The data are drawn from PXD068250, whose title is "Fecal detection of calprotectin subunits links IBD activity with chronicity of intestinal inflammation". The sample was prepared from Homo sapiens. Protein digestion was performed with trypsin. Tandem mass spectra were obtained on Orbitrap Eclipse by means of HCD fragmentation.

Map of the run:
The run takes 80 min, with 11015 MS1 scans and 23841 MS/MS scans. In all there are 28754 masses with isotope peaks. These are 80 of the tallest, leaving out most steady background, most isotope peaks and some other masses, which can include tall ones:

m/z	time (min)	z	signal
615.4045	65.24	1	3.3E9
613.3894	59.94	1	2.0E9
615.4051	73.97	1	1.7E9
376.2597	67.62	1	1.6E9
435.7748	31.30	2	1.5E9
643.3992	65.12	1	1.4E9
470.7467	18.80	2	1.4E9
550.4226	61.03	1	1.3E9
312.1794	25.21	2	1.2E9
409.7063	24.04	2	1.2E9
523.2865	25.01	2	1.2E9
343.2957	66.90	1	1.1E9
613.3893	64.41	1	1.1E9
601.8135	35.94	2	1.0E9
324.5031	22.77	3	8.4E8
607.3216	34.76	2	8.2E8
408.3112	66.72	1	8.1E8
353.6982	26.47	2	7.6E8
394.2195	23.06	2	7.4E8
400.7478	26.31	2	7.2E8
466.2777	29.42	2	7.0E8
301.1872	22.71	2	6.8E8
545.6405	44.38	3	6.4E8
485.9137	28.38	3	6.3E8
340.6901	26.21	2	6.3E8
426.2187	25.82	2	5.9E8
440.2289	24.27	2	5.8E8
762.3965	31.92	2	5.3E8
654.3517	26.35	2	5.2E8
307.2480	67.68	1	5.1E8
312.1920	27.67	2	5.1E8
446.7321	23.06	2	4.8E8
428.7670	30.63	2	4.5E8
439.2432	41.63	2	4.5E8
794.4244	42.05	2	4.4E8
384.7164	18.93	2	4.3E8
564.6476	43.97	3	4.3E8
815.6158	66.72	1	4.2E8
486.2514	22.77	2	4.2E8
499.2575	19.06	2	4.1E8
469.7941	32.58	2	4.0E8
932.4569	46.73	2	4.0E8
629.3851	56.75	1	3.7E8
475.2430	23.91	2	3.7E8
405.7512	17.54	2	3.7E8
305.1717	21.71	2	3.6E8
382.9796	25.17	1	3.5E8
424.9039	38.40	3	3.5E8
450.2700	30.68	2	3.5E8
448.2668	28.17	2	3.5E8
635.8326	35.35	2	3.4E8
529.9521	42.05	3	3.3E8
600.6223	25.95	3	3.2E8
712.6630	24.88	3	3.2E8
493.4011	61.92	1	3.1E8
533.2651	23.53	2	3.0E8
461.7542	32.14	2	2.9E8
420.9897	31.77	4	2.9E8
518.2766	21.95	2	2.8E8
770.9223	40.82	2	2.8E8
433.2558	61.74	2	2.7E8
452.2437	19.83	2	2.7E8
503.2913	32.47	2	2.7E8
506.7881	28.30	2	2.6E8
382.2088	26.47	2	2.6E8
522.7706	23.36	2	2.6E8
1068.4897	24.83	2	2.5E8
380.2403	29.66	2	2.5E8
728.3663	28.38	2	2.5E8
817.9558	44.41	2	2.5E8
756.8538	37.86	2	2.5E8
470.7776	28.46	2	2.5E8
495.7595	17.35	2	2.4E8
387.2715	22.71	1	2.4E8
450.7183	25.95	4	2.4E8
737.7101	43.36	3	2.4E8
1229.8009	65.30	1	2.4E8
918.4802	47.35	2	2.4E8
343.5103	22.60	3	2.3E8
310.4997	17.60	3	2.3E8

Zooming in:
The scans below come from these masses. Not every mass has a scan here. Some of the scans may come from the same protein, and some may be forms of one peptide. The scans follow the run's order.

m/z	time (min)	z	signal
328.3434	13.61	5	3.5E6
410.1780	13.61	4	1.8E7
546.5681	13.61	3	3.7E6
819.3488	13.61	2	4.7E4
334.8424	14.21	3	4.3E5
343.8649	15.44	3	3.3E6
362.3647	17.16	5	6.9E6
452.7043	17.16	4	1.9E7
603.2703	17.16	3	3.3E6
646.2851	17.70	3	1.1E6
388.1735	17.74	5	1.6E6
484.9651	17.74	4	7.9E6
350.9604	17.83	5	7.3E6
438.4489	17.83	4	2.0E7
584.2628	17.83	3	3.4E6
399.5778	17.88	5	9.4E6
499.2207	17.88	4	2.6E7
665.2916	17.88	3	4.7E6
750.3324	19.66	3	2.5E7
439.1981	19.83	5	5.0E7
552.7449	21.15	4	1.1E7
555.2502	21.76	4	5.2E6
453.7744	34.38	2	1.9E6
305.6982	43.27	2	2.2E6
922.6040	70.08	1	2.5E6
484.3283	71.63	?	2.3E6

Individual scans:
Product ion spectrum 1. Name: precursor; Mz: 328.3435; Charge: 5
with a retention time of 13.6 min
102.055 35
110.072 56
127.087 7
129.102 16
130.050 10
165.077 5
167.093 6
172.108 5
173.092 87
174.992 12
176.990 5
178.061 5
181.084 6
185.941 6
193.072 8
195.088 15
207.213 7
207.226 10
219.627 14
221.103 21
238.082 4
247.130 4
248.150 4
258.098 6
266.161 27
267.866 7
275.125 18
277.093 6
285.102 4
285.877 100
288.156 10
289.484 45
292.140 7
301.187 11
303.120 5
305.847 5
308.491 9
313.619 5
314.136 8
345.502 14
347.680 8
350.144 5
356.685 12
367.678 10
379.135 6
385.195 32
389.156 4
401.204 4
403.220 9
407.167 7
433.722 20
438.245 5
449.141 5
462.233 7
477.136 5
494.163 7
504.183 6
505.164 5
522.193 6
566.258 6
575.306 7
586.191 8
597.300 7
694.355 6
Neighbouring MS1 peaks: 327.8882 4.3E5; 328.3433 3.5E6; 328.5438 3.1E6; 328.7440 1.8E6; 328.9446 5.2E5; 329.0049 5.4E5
Marked peaks:
m/z 173.092: y2+ +PG
m/z 301.187: y3+ +K
m/z 438.245: y4+ +H
m/z 219.627: y4++
m/z 575.306: y5+ +H
m/z 288.156: y5++
m/z 356.685: y6++ +H
m/z 385.195: y7++ +G
m/z 433.722: y8++ +P
m/z 289.484: y8+++
m/z 462.233: y9++ +G
m/z 308.491: y9+++
m/z 285.102: b2+ +M[+15.9949]H
m/z 586.191: b5+ +EGD
m/z 221.103: b2-CH4SO+
m/z 350.144: b3-CH4SO+
m/z 407.167: b4-CH4SO+
m/z 522.193: b5-CH4SO+
m/z 292.140: int. PGH
m/z 403.220: int. HHK
m/z 566.258: int. PGHHH
m/z 694.355: int. PGHHHK
m/z 102.055: imm. E
m/z 110.072: imm. H
Suggested sequence: M[+15.9949]HEGDEGPGHHHKPG, 90%; alternatively MH[+15.9949]EGDEGPGHHHKPG, 5%
The site of the modification is ambiguous.
From: Protein S100-A9 (S100A9, P06702)

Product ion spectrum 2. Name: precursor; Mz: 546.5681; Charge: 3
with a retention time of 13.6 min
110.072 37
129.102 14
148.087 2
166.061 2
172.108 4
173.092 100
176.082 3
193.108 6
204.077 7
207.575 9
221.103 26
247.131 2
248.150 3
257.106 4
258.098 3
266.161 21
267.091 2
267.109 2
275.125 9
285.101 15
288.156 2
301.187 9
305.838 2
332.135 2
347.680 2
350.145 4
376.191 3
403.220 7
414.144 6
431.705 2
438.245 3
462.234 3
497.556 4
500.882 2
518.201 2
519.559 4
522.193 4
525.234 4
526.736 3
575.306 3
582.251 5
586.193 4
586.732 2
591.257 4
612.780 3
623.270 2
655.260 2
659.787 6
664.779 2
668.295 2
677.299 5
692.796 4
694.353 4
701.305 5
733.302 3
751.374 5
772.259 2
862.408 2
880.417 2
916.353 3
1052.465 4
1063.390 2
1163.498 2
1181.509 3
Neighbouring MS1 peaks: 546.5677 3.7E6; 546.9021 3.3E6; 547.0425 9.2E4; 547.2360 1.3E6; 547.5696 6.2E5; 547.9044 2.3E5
The same neutral mass as scan 1, in a different charge state and at about the same time. Shared peaks include that scan's b2+, b5+, y2+, y3+, y4+, y5+, y5++ and y9++.
Marked peaks:
m/z 173.092: y2+ +PG
m/z 301.187: y3+ +K
m/z 438.245: y4+ +H
m/z 575.306: y5+ +H
m/z 288.156: y5++
m/z 462.234: y9++
m/z 612.780: y12++ +GDE
m/z 677.299: y13++ +E
m/z 497.556: y14+++ +H
m/z 285.101: b2+ +M[+15.9949]H
m/z 414.144: b3+ +E
m/z 207.575: b3++
m/z 586.193: b5+ +GD
m/z 772.259: b7+ +EG
m/z 1063.390: b10+ +PGH
m/z 733.302: b13++ +HHK
m/z 668.295: y13-H2O++
m/z 221.103: b2-CH4SO+
m/z 267.091: b2-H2O+
m/z 350.145: b3-CH4SO+
m/z 522.193: b5-CH4SO+
m/z 257.106: a2+
m/z 525.234: precursor-CH4SO+++
m/z 247.131: int. HH-CO
m/z 266.161: int. HK
m/z 267.109: int. HE
m/z 275.125: int. HH
m/z 403.220: int. HHK
m/z 694.353: int. PGHHHK
m/z 110.072: imm. H
Suggested sequence: M[+15.9949]HEGDEGPGHHHKPG, 90%; alternatively MH[+15.9949]EGDEGPGHHHKPG, 10%
The site of the modification is ambiguous.
From: Protein S100-A9 (S100A9, P06702)

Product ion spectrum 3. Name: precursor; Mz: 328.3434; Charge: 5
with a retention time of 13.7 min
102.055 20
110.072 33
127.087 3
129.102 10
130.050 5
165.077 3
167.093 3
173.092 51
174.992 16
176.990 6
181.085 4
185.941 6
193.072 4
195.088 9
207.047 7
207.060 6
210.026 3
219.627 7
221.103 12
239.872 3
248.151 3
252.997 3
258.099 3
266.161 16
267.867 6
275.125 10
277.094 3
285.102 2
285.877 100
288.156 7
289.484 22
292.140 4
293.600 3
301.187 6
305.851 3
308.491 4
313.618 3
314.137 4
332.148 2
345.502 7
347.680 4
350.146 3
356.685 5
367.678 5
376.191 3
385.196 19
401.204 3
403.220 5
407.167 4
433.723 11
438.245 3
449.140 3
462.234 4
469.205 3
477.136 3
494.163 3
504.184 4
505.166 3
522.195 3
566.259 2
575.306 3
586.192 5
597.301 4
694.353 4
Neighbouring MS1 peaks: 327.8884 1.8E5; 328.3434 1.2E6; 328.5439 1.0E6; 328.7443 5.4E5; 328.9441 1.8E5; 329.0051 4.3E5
Same precursor as scan 1 and at about the same time. The peaks in common include that scan's y5+, y5++, y6++, y7++, y8++, y8+++, y9++ and y9+++.
Marked peaks:
m/z 173.092: y2+ +PG
m/z 301.187: y3+ +K
m/z 438.245: y4+ +H
m/z 219.627: y4++
m/z 575.306: y5+ +H
m/z 288.156: y5++
m/z 356.685: y6++ +H
m/z 385.196: y7++ +G
m/z 433.723: y8++ +P
m/z 289.484: y8+++
m/z 462.234: y9++ +G
m/z 308.491: y9+++
m/z 285.102: b2+ +M[+15.9949]H
m/z 586.192: b5+ +EGD
m/z 293.600: b5++
m/z 221.103: b2-CH4SO+
m/z 350.146: b3-CH4SO+
m/z 407.167: b4-CH4SO+
m/z 522.195: b5-CH4SO+
m/z 292.140: int. PGH
m/z 332.148: int. GHH
m/z 403.220: int. HHK
m/z 469.205: int. GHHH
m/z 566.259: int. PGHHH
m/z 694.353: int. PGHHHK
m/z 102.055: imm. E
m/z 110.072: imm. H
Suggested sequence: M[+15.9949]HEGDEGPGHHHKPG, 90%; alternatively MH[+15.9949]EGDEGPGHHHKPG, 5%
The site of the modification is ambiguous.
From: Protein S100-A9 (S100A9, P06702)

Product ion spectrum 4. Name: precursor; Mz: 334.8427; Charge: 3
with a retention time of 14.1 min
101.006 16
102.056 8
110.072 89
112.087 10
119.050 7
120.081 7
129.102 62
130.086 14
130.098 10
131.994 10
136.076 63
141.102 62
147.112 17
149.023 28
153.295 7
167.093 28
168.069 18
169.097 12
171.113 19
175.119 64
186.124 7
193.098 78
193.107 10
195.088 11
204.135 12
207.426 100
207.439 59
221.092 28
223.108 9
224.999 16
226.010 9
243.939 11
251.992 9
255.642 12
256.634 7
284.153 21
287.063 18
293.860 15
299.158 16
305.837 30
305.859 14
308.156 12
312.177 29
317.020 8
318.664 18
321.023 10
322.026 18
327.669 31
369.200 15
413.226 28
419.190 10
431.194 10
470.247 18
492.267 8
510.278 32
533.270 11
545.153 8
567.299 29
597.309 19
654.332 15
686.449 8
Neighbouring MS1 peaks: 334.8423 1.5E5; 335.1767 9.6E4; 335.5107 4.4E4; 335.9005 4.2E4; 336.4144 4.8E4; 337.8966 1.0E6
Marked peaks:
m/z 175.119: y1+ +R
m/z 369.200: y2+ +H[+57.0215]
m/z 470.247: y3+ +T
m/z 567.299: y4+ +P
m/z 284.153: y4++
m/z 654.332: y5+ +S
m/z 327.669: y5++
m/z 186.124: b2+ +KG
m/z 533.270: b5+ +YSP
m/z 318.664: y5-H2O++
m/z 169.097: b2-NH3+
m/z 419.190: b4-NH3+
m/z 110.072: imm. H
m/z 112.087: imm. R-NH3
m/z 136.076: imm. Y
Suggested sequence: KGYSPTH[+57.0215]R, 70%; alternatively something else, 30%
From: Filaggrin (FLG, P20930), a common contaminant, if the peptide is right

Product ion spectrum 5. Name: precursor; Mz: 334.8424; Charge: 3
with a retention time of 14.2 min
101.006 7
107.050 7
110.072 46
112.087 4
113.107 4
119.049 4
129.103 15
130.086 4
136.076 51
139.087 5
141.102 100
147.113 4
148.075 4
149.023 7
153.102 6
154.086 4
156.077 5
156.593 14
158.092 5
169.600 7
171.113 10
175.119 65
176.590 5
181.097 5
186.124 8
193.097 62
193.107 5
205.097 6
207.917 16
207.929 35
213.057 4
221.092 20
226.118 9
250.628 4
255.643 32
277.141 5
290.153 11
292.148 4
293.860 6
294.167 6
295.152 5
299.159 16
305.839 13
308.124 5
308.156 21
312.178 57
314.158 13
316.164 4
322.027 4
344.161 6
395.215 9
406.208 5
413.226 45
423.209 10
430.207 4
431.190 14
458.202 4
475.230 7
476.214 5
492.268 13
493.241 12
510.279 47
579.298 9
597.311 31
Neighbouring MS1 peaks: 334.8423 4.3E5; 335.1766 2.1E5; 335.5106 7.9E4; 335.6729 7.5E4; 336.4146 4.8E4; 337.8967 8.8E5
Marked peaks:
m/z 175.119: y1+ +R
m/z 312.178: y2+ +H
m/z 156.593: y2++
m/z 413.226: y3+ +T
m/z 510.279: y4+ +P
m/z 255.643: y4++
m/z 597.311: y5+ +S
m/z 299.159: y5++
m/z 186.124: b1+ +[+57.0215]-K
m/z 406.208: b3+ +GY
m/z 493.241: b4+ +S
m/z 158.092: y1-NH3+
m/z 294.167: y2-H2O+
m/z 295.152: y2-NH3+
m/z 395.215: y3-H2O+
m/z 492.268: y4-H2O+
m/z 579.298: y5-H2O+
m/z 290.153: y5-H2O++
m/z 226.118: b2-NH3+
m/z 475.230: b4-H2O+
m/z 476.214: b4-NH3+
m/z 193.097: int. GY-CO
m/z 221.092: int. GY
m/z 308.124: int. GYS
m/z 110.072: imm. H
m/z 112.087: imm. R-NH3
m/z 136.076: imm. Y
Suggested sequence: [+57.0215]-KGYSPTHR, 60%; alternatively K[+57.0215]GYSPTHR, 5%; alternatively something else, 35%
The site of the modification is ambiguous.
From: Filaggrin (FLG, P20930), a common contaminant, if the peptide is right

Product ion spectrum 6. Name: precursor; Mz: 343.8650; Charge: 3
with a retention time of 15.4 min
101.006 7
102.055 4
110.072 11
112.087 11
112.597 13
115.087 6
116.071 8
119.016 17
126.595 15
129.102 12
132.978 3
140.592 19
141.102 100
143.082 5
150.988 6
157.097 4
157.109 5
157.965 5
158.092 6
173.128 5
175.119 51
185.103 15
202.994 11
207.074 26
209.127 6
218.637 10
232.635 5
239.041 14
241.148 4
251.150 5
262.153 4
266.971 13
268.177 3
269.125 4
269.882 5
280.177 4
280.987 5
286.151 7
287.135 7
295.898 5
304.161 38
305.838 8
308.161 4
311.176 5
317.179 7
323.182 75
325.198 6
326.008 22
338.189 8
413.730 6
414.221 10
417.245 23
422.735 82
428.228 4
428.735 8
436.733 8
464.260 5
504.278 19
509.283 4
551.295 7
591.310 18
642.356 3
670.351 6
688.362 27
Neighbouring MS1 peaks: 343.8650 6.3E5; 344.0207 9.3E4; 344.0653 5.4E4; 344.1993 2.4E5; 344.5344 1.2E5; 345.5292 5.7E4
Marked peaks:
m/z 175.119: y1+ +R
m/z 304.161: y2+ +E
m/z 417.245: y3+ +L
m/z 209.127: y3++
m/z 504.278: y4+ +S
m/z 591.310: y5+ +S
m/z 688.362: y6+ +P
m/z 422.735: y7++ +R
m/z 157.109: y1-H2O+
m/z 158.092: y1-NH3+
m/z 286.151: y2-H2O+
m/z 287.135: y2-NH3+
m/z 670.351: y6-H2O+
m/z 413.730: y7-H2O++
m/z 414.221: y7-NH3++
m/z 325.198: b2-NH3+
m/z 509.283: b4-NH3+
m/z 338.189: precursor-NH3+++
m/z 428.228: int. RPSS
m/z 102.055: imm. E
m/z 112.087: imm. R-NH3
Suggested sequence: [+57.0215]-KRPSSLER, 85%; alternatively something else, 15%
From: Filaggrin (FLG, P20930), a common contaminant

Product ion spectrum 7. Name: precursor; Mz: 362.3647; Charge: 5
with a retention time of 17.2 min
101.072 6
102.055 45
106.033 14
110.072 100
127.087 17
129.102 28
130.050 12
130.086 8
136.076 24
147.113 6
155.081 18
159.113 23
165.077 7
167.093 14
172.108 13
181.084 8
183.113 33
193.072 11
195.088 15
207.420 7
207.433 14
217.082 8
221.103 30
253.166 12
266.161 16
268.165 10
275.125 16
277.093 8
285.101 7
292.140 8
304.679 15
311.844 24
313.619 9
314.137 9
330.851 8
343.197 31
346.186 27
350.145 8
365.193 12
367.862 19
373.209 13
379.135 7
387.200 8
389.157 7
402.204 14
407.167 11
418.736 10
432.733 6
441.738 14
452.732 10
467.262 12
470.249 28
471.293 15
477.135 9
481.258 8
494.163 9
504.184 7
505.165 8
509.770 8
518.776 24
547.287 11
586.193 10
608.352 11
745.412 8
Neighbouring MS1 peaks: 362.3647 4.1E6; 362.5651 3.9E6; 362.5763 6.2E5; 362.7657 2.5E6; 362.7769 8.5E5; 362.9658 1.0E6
Relative to scan 2, this peptide measures about 170.10 Da heavier. The peaks in common include scan 2's b2+ and b5+. Moved by the same mass, divided by the ion's charge: that scan's y2+ to 343.197 (y4+ here), y3+ to 471.293 (y5+ here), y4+ to 608.352 (y6+ here), y5+ to 745.412 (y7+ here), y5++ to 373.209 (y7++ here).
Marked peaks:
m/z 343.197: y4+
m/z 471.293: y5+ +K
m/z 608.352: y6+ +H
m/z 304.679: y6++
m/z 745.412: y7+ +H
m/z 373.209: y7++
m/z 441.738: y8++ +H
m/z 470.249: y9++ +G
m/z 518.776: y10++ +P
m/z 346.186: y10+++
m/z 547.287: y11++ +G
m/z 365.193: y11+++
m/z 285.101: b2+ +M[+15.9949]H
m/z 586.193: b5+ +EGD
m/z 221.103: b2-CH4SO+
m/z 350.145: b3-CH4SO+
m/z 407.167: b4-CH4SO+
m/z 268.165: int. PGL
m/z 292.140: int. PGH
m/z 102.055: imm. E
m/z 110.072: imm. H
Suggested sequence: M[+15.9949]HEGDEGPGHHHKPGLG, 95%
From: Protein S100-A9 (S100A9, P06702)

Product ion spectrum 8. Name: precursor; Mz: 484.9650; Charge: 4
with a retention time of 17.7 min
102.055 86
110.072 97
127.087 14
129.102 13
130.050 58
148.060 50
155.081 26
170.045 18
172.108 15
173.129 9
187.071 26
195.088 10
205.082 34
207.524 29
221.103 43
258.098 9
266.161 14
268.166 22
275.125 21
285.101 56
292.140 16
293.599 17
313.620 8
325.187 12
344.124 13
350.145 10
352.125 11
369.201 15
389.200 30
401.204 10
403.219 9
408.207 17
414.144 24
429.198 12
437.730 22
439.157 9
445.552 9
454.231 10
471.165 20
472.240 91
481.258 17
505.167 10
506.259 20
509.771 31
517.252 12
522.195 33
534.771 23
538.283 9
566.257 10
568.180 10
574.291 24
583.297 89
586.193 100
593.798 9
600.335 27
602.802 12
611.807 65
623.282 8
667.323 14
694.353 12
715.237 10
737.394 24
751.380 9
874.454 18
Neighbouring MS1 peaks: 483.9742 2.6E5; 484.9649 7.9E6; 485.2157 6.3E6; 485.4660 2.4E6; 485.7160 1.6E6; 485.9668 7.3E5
Compared with scan 7, the neutral mass is about 129.04 Da heavier. Recurring here: scan 7's b2+ and b5+. Shifted by that mass, divided by the ion's charge: that scan's y4+ to 472.240 (y5+ here), y5+ to 600.335 (y6+ here), y6+ to 737.394 (y7+ here), y6++ to 369.201 (y7++ here), y7+ to 874.454 (y8+ here).
Marked peaks:
m/z 148.060: y1+ +E
m/z 205.082: y2+ +G
m/z 472.240: y5+ +PGL
m/z 600.335: y6+ +K
m/z 737.394: y7+ +H
m/z 369.201: y7++
m/z 874.454: y8+ +H
m/z 437.730: y8++
m/z 506.259: y9++ +H
m/z 534.771: y10++ +G
m/z 583.297: y11++ +P
m/z 389.200: y11+++
m/z 611.807: y12++ +G
m/z 408.207: y12+++
m/z 285.101: b2+ +M[+15.9949]H
m/z 414.144: b3+ +E
m/z 471.165: b4+ +G
m/z 586.193: b5+ +D
m/z 293.599: b5++
m/z 715.237: b6+ +E
m/z 130.050: y1-H2O+
m/z 187.071: y2-H2O+
m/z 454.231: y5-H2O+
m/z 574.291: y11-H2O++
m/z 602.802: y12-H2O++
m/z 667.323: y13-H2O++
m/z 221.103: b2-CH4SO+
m/z 350.145: b3-CH4SO+
m/z 522.195: b5-CH4SO+
m/z 568.180: b5-H2O+
m/z 127.087: int. GP-CO
m/z 155.081: int. GP
m/z 195.088: int. GH
m/z 266.161: int. HK
m/z 268.166: int. PGL
m/z 275.125: int. HH
m/z 292.140: int. PGH
m/z 325.187: int. PGLG
m/z 403.219: int. HHK
m/z 429.198: int. PGHH
m/z 439.157: int. HEGD
m/z 566.257: int. PGHHH
m/z 694.353: int. PGHHHK
m/z 102.055: imm. E
m/z 110.072: imm. H
Suggested sequence: M[+15.9949]HEGDEGPGHHHKPGLGE, 95%
From: Protein S100-A9 (S100A9, P06702)

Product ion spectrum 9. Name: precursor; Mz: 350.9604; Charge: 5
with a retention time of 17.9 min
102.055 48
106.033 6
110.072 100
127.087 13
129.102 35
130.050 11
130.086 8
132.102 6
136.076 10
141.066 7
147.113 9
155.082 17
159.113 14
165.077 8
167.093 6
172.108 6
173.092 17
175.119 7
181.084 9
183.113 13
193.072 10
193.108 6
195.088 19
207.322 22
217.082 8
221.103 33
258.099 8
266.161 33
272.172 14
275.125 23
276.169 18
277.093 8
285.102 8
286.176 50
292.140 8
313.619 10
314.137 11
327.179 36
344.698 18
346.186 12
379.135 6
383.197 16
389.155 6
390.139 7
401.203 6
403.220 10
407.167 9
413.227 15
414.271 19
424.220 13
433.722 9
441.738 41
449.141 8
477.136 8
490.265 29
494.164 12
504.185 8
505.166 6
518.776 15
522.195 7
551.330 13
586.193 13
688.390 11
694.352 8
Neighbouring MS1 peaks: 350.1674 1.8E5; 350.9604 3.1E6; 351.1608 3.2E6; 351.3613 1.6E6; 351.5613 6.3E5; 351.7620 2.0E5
Against scan 7, the neutral mass is about 57.02 Da lighter. The peaks in common include scan 7's b2+ and b5+. Shifted by that mass, divided by the ion's charge: that scan's y4+ to 286.176 (y3+ here), y5+ to 414.271 (y4+ here), y6+ to 551.330 (y5+ here), y6++ to 276.169 (y5++ here), y7+ to 688.390 (y6+ here).
Marked peaks:
m/z 132.102: y1+ +L
m/z 286.176: y3+ +PG
m/z 414.271: y4+ +K
m/z 551.330: y5+ +H
m/z 276.169: y5++
m/z 688.390: y6+ +H
m/z 344.698: y6++
m/z 413.227: y7++ +H
m/z 441.738: y8++ +G
m/z 490.265: y9++ +P
m/z 327.179: y9+++
m/z 518.776: y10++ +G
m/z 346.186: y10+++
m/z 285.102: b2+ +M[+15.9949]H
m/z 586.193: b5+ +EGD
m/z 221.103: b2-CH4SO+
m/z 407.167: b4-CH4SO+
m/z 522.195: b5-CH4SO+
m/z 127.087: int. GP-CO
m/z 155.082: int. GP
m/z 167.093: int. GH-CO
m/z 195.088: int. GH
m/z 266.161: int. HK
m/z 275.125: int. HH
m/z 292.140: int. PGH
m/z 403.220: int. HHK
m/z 694.352: int. PGHHHK
m/z 102.055: imm. E
m/z 110.072: imm. H
Suggested sequence: M[+15.9949]HEGDEGPGHHHKPGL, 95%
From: Protein S100-A9 (S100A9, P06702)

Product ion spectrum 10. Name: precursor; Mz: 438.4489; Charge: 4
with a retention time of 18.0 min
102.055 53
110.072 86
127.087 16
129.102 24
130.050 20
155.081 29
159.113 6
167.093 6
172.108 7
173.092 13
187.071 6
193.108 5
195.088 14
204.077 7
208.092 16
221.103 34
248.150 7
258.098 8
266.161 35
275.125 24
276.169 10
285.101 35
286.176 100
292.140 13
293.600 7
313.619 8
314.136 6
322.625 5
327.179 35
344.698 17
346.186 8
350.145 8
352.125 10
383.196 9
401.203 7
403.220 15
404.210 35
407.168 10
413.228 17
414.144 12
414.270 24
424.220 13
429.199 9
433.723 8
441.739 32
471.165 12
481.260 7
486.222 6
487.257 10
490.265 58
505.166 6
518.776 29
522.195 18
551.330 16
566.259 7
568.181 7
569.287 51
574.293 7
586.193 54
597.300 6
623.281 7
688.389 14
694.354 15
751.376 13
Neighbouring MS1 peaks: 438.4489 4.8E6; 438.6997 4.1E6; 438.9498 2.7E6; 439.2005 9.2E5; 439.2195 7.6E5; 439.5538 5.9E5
The same neutral mass as scan 9, at another charge and at about the same time. Recurring here: that scan's y6+, y6++, y7++, y8++, y9++, y9+++, y10++ and y10+++.
Marked peaks:
m/z 286.176: y3+ +PGL
m/z 414.270: y4+ +K
m/z 551.330: y5+ +H
m/z 276.169: y5++
m/z 688.389: y6+ +H
m/z 344.698: y6++
m/z 413.228: y7++ +H
m/z 441.739: y8++ +G
m/z 490.265: y9++ +P
m/z 327.179: y9+++
m/z 518.776: y10++ +G
m/z 346.186: y10+++
m/z 285.101: b2+ +M[+15.9949]H
m/z 414.144: b3+ +E
m/z 471.165: b4+ +G
m/z 586.193: b5+ +D
m/z 293.600: b5++
m/z 574.293: y11-H2O++
m/z 221.103: b2-CH4SO+
m/z 350.145: b3-CH4SO+
m/z 407.168: b4-CH4SO+
m/z 522.195: b5-CH4SO+
m/z 568.181: b5-H2O+
m/z 127.087: int. GP-CO
m/z 155.081: int. GP
m/z 167.093: int. GH-CO
m/z 187.071: int. EG
m/z 195.088: int. GH
m/z 266.161: int. HK
m/z 275.125: int. HH
m/z 292.140: int. PGH
m/z 403.220: int. HHK
m/z 429.199: int. PGHH
m/z 566.259: int. PGHHH
m/z 694.354: int. PGHHHK
m/z 102.055: imm. E
m/z 110.072: imm. H
Suggested sequence: M[+15.9949]HEGDEGPGHHHKPGL, 95%
From: Protein S100-A9 (S100A9, P06702)

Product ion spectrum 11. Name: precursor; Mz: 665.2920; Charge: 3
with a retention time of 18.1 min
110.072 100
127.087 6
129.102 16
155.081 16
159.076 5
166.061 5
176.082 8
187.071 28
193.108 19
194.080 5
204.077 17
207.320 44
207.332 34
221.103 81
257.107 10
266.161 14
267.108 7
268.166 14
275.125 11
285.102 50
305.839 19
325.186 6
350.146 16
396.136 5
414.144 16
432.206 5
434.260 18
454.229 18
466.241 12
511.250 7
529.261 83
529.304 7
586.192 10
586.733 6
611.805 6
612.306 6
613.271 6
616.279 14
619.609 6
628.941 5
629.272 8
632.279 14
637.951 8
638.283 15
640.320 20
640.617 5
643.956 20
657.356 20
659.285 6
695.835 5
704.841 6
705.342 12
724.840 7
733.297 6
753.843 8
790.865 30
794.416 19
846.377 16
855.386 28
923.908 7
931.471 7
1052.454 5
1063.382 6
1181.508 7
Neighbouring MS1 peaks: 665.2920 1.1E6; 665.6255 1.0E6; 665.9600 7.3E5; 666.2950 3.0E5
Compared with scan 8, the neutral mass is about 57.02 Da heavier. Recurring here: that scan's b2+, b3+ and b5+. Shifted by that mass, divided by the ion's charge: that scan's y5+ to 529.261 (y6+ here), y6+ to 657.356 (y7+ here), y7+ to 794.416 (y8+ here), y8+ to 931.471 (y9+ here), y8++ to 466.241 (y9++ here).
Marked peaks:
m/z 432.206: y5+
m/z 529.261: y6+ +P
m/z 657.356: y7+ +K
m/z 794.416: y8+ +H
m/z 931.471: y9+ +H
m/z 466.241: y9++
m/z 611.805: y12++ +PGH
m/z 640.320: y13++ +G
m/z 704.841: y14++ +E
m/z 790.865: y16++ +GD
m/z 855.386: y17++ +E
m/z 923.908: y18++ +H
m/z 616.279: y18+++
m/z 285.102: b2+ +M[+15.9949]H
m/z 414.144: b3+ +E
m/z 586.192: b5+ +GD
m/z 1063.382: b10+
m/z 733.297: b13++ +HHK
m/z 187.071: y2-H2O+
m/z 511.250: y6-H2O+
m/z 695.835: y14-H2O++
m/z 753.843: y15-NH3++
m/z 846.377: y17-H2O++
m/z 221.103: b2-CH4SO+
m/z 350.146: b3-CH4SO+
m/z 396.136: b3-H2O+
m/z 257.107: a2+
m/z 643.956: precursor-CH4SO+++
m/z 659.285: precursor-H2O+++
m/z 127.087: int. GP-CO
m/z 155.081: int. GP
m/z 266.161: int. HK
m/z 267.108: int. HE
m/z 268.166: int. PGL
m/z 275.125: int. HH
m/z 325.186: int. PGLG
m/z 454.229: int. PGLGE
m/z 110.072: imm. H
m/z 612.306: y12++ isotope
Suggested sequence: M[+15.9949]HEGDEGPGHHHKPGLGEG, 95%; alternatively MH[+15.9949]EGDEGPGHHHKPGLGEG, 5%
The site of the modification is ambiguous.
From: Protein S100-A9 (S100A9, P06702)

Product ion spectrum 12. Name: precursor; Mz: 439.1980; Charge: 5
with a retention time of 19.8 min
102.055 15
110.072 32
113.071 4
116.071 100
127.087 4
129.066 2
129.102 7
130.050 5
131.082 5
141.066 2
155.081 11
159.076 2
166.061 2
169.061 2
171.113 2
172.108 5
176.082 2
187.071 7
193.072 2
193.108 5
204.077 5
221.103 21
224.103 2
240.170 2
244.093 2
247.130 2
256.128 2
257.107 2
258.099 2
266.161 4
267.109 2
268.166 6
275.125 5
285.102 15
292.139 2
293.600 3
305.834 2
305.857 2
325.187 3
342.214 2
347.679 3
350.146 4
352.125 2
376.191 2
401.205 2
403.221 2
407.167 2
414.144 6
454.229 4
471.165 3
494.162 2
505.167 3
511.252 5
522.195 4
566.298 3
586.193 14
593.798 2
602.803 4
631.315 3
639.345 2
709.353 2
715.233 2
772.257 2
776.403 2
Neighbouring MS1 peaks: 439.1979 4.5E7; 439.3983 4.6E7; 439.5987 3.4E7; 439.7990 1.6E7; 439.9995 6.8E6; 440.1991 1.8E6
Marked peaks:
m/z 116.071: y1+ +P
m/z 285.102: b2+ +M[+15.9949]H
m/z 414.144: b3+ +E
m/z 471.165: b4+ +G
m/z 586.193: b5+ +D
m/z 293.600: b5++
m/z 715.233: b6+ +E
m/z 772.257: b7+ +G
m/z 256.128: y3-H2O+
m/z 709.353: y8-H2O+
m/z 221.103: b2-CH4SO+
m/z 350.146: b3-CH4SO+
m/z 407.167: b4-CH4SO+
m/z 522.195: b5-CH4SO+
m/z 257.107: a2+
m/z 127.087: int. GP-CO
m/z 131.082: int. GT-CO
m/z 141.066: int. GT-H2O
m/z 155.081: int. GP
m/z 159.076: int. GT
m/z 169.061: int. EG-H2O
m/z 171.113: int. GL
m/z 187.071: int. EG
m/z 244.093: int. GEG
m/z 247.130: int. HH-CO
m/z 266.161: int. HK
m/z 267.109: int. HE
m/z 268.166: int. PGL
m/z 275.125: int. HH
m/z 292.139: int. PGH
m/z 325.187: int. PGLG
m/z 403.221: int. HHK
m/z 454.229: int. PGLGE
m/z 511.252: int. PGLGEG
m/z 102.055: imm. E
m/z 110.072: imm. H
Suggested sequence: M[+15.9949]HEGDEGPGHHHKPGLGEGTP, 30%; alternatively MH[+15.9949]EGDEGPGHHHKPGLGEGTP, 5%; alternatively something else, 65%
The site of the modification is ambiguous.
From: Protein S100-A9 (S100A9, P06702), if the peptide is right

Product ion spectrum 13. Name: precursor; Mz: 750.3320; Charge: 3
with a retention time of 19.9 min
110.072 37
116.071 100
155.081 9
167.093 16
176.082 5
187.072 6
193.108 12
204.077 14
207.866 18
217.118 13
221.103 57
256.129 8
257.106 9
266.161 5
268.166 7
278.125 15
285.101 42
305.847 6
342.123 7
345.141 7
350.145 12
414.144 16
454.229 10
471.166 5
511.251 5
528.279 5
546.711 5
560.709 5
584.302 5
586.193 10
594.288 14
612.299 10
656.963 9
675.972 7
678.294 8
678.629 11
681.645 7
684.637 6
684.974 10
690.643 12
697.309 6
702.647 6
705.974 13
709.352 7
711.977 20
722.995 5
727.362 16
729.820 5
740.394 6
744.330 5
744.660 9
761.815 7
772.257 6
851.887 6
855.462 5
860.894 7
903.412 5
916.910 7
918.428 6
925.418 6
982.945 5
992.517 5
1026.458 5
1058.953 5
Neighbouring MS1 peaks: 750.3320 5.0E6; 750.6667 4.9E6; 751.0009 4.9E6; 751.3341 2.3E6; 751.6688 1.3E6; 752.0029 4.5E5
Marked peaks:
m/z 116.071: y1+ +P
m/z 217.118: y2+ +T
m/z 727.362: y8+
m/z 855.462: y9+ +K
m/z 992.517: y10+ +H
m/z 918.428: y18++
m/z 982.945: y19++ +E
m/z 285.101: b2+ +M[+15.9949]H
m/z 414.144: b3+ +E
m/z 471.166: b4+ +G
m/z 586.193: b5+ +D
m/z 772.257: b7+ +EG
m/z 560.709: b10++ +PGH[+57.0215]
m/z 761.815: b13++ +HHK
m/z 256.129: y3-H2O+
m/z 612.299: y7-H2O+
m/z 709.352: y8-H2O+
m/z 221.103: b2-CH4SO+
m/z 350.145: b3-CH4SO+
m/z 1058.953: b20-NH3++
m/z 257.106: a2+
m/z 744.330: precursor-H2O+++
m/z 744.660: precursor-NH3+++
m/z 155.081: int. GP
m/z 187.072: int. EG
m/z 266.161: int. HK
m/z 268.166: int. PGL
m/z 345.141: int. GEGT
m/z 454.229: int. PGLGE
m/z 511.251: int. PGLGEG
m/z 110.072: imm. H
Suggested sequence: M[+15.9949]HEGDEGPGH[+57.0215]HHKPGLGEGTP, 40%; alternatively M[+15.9949]HEGDE[+57.0215]GPGHHHKPGLGEGTP, 10%; alternatively M[+15.9949]HEGDEGPGHH[+57.0215]HKPGLGEGTP, 10%; alternatively MH[+15.9949]EGDEGPGH[+57.0215]HHKPGLGEGTP, 10%; alternatively something else, 30%
The site of the modification is ambiguous.
From: Protein S100-A9 (S100A9, P06702), if the peptide is right

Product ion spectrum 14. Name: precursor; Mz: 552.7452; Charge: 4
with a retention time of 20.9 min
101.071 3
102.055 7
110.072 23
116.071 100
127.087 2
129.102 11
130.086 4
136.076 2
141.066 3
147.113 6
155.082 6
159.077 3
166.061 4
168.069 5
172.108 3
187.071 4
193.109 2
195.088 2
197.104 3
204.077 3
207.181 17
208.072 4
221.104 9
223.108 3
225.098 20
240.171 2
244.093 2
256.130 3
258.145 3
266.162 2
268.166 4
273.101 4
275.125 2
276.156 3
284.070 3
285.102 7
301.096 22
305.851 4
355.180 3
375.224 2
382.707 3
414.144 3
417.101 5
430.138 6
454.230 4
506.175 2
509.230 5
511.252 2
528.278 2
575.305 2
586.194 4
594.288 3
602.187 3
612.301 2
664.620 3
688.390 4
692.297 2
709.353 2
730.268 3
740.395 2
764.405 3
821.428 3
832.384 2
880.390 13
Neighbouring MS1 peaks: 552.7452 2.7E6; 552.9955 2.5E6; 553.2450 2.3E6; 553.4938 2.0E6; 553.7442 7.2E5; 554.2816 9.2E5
Marked peaks:
m/z 116.071: y1+ +P
m/z 285.102: b2+ +M[+15.9949]H
m/z 414.144: b3+ +E
m/z 586.194: b5+ +GD
m/z 664.620: b19+++
m/z 256.130: y3-H2O+
m/z 612.301: y7-H2O+
m/z 709.353: y8-H2O+
m/z 221.104: b2-CH4SO+
m/z 244.093: int. GEG
m/z 268.166: int. PGL
m/z 454.230: int. PGLGE
m/z 511.252: int. PGLGEG
m/z 102.055: imm. E
m/z 110.072: imm. H
Suggested sequence: M[+15.9949]HEGDEGP[+15.9949]GHHHKPGLGEGTP, 20%; alternatively M[+15.9949]HEGDEGPGHHHKP[+15.9949]GLGEGTP, 5%; alternatively something else, 75%
The site of the modification is ambiguous.
From: Protein S100-A9 (S100A9, P06702), if the peptide is right

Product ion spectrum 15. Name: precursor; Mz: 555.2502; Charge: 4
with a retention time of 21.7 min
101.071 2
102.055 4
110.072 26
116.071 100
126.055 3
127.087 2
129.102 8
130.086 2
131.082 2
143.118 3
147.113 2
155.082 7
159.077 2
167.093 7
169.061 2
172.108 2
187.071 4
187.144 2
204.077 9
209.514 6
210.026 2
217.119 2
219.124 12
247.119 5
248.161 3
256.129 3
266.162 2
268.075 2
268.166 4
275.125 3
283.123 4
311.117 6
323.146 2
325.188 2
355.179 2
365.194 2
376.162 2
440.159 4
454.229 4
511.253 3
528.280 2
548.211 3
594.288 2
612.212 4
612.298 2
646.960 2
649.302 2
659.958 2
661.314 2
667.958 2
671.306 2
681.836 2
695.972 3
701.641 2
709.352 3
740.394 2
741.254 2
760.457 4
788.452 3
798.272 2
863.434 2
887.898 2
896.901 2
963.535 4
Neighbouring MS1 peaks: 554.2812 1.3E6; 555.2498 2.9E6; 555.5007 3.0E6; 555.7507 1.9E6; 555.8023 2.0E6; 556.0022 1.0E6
Marked peaks:
m/z 116.071: y1+ +P
m/z 217.119: y2+ +T
m/z 311.117: b2+ +[+26.0157]-M[+15.9949]H
m/z 440.159: b3+ +E
m/z 612.212: b5+ +GD
m/z 741.254: b6+ +E
m/z 798.272: b7+ +G
m/z 667.958: b19+++
m/z 701.641: b20+++ +T
m/z 256.129: y3-H2O+
m/z 612.298: y7-H2O+
m/z 709.352: y8-H2O+
m/z 247.119: b2-CH4SO+
m/z 376.162: b3-CH4SO+
m/z 548.211: b5-CH4SO+
m/z 283.123: a2+
m/z 127.087: int. GP-CO
m/z 131.082: int. GT-CO
m/z 155.082: int. GP
m/z 159.077: int. GT
m/z 169.061: int. EG-H2O
m/z 187.071: int. EG
m/z 266.162: int. HK
m/z 268.166: int. PGL
m/z 275.125: int. HH
m/z 325.188: int. PGLG
m/z 454.229: int. PGLGE
m/z 511.253: int. PGLGEG
m/z 102.055: imm. E
m/z 110.072: imm. H
Suggested sequence: [+26.0157]-M[+15.9949]HEGDEGPGHHHKPGLGEGTP, 30%; alternatively [+26.0157]-MH[+15.9949]EGDEGPGHHHKPGLGEGTP, 10%; alternatively something else, 60%
The site of the modification is ambiguous.
From: Protein S100-A9 (S100A9, P06702), if the peptide is right

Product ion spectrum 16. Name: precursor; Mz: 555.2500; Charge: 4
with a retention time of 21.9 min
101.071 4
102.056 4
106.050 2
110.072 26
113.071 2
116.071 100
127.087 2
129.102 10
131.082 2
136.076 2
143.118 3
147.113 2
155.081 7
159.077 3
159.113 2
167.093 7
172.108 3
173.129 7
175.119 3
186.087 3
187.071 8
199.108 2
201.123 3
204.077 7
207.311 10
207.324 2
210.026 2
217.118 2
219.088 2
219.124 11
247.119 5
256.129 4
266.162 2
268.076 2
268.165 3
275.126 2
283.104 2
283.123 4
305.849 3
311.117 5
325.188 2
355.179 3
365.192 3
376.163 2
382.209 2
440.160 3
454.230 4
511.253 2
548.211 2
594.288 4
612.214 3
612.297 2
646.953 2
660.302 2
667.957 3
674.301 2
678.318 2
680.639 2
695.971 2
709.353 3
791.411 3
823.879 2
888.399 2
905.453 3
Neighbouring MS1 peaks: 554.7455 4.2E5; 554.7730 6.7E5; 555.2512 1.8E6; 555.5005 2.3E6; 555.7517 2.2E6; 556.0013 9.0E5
Marked peaks:
m/z 116.071: y1+ +P
m/z 217.118: y2+ +T
m/z 311.117: b2+ +[+26.0157]-M[+15.9949]H
m/z 440.160: b3+ +E
m/z 612.214: b5+ +GD
m/z 667.957: b19+++
m/z 199.108: y2-H2O+
m/z 256.129: y3-H2O+
m/z 612.297: y7-H2O+
m/z 709.353: y8-H2O+
m/z 247.119: b2-CH4SO+
m/z 376.163: b3-CH4SO+
m/z 548.211: b5-CH4SO+
m/z 283.123: a2+
m/z 127.087: int. GP-CO
m/z 131.082: int. GT-CO
m/z 155.081: int. GP
m/z 159.077: int. GT
m/z 187.071: int. EG
m/z 266.162: int. HK
m/z 268.165: int. PGL
m/z 275.126: int. HH
m/z 325.188: int. PGLG
m/z 454.230: int. PGLGE
m/z 511.253: int. PGLGEG
m/z 102.056: imm. E
m/z 110.072: imm. H
Suggested sequence: [+26.0157]-M[+15.9949]HEGDEGPGHHHKPGLGEGTP, 30%; alternatively [+26.0157]-MH[+15.9949]EGDEGPGHHHKPGLGEGTP, 5%; alternatively something else, 65%
The site of the modification is ambiguous.
From: Protein S100-A9 (S100A9, P06702), if the peptide is right

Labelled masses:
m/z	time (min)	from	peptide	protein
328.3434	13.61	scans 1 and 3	M[+15.9949]HEGDEGPGHHHKPG (site uncertain)	S100A9
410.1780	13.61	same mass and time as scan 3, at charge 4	M[+15.9949]HEGDEGPGHHHKPG (site uncertain)	S100A9
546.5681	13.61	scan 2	M[+15.9949]HEGDEGPGHHHKPG (site uncertain)	S100A9
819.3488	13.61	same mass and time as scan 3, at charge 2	M[+15.9949]HEGDEGPGHHHKPG (site uncertain)	S100A9
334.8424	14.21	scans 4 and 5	KGYSPTH[+57.0215]R (uncertain)	FLG, a contaminant, if the peptide is right
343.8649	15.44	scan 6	[+57.0215]-KRPSSLER	FLG, a contaminant
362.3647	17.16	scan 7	M[+15.9949]HEGDEGPGHHHKPGLG	S100A9
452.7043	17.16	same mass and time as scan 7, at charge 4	M[+15.9949]HEGDEGPGHHHKPGLG	S100A9
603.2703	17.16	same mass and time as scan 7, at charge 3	M[+15.9949]HEGDEGPGHHHKPGLG	S100A9
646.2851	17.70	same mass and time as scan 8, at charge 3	M[+15.9949]HEGDEGPGHHHKPGLGE	S100A9
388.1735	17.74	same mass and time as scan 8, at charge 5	M[+15.9949]HEGDEGPGHHHKPGLGE	S100A9
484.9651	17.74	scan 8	M[+15.9949]HEGDEGPGHHHKPGLGE	S100A9
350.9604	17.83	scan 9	M[+15.9949]HEGDEGPGHHHKPGL	S100A9
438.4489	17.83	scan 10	M[+15.9949]HEGDEGPGHHHKPGL	S100A9
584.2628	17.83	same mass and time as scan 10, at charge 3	M[+15.9949]HEGDEGPGHHHKPGL	S100A9
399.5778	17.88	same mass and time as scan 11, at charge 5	M[+15.9949]HEGDEGPGHHHKPGLGEG (site uncertain)	S100A9
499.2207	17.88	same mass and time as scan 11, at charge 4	M[+15.9949]HEGDEGPGHHHKPGLGEG (site uncertain)	S100A9
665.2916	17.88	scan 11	M[+15.9949]HEGDEGPGHHHKPGLGEG (site uncertain)	S100A9
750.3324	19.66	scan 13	M[+15.9949]HEGDEGPGH[+57.0215]HHKPGLGEGTP (only a guess)	S100A9, if the peptide is right
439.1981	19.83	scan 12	M[+15.9949]HEGDEGPGHHHKPGLGEGTP (only a guess)	S100A9, if the peptide is right
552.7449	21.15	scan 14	M[+15.9949]HEGDEGP[+15.9949]GHHHKPGLGEGTP (only a guess)	S100A9, if the peptide is right
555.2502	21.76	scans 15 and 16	[+26.0157]-M[+15.9949]HEGDEGPGHHHKPGLGEGTP (only a guess)	S100A9, if the peptide is right
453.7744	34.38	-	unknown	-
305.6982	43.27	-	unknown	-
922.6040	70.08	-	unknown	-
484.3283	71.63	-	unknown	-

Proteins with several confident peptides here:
- Scans 1, 2, 3, 7, 8, 9, 10 and 11: 5 peptides of Protein S100-A9 (S100A9, P06702). These scans cover residues 94-112 of its 114 residues. Scans 12, 13, 14, 15 and 16 may belong here too.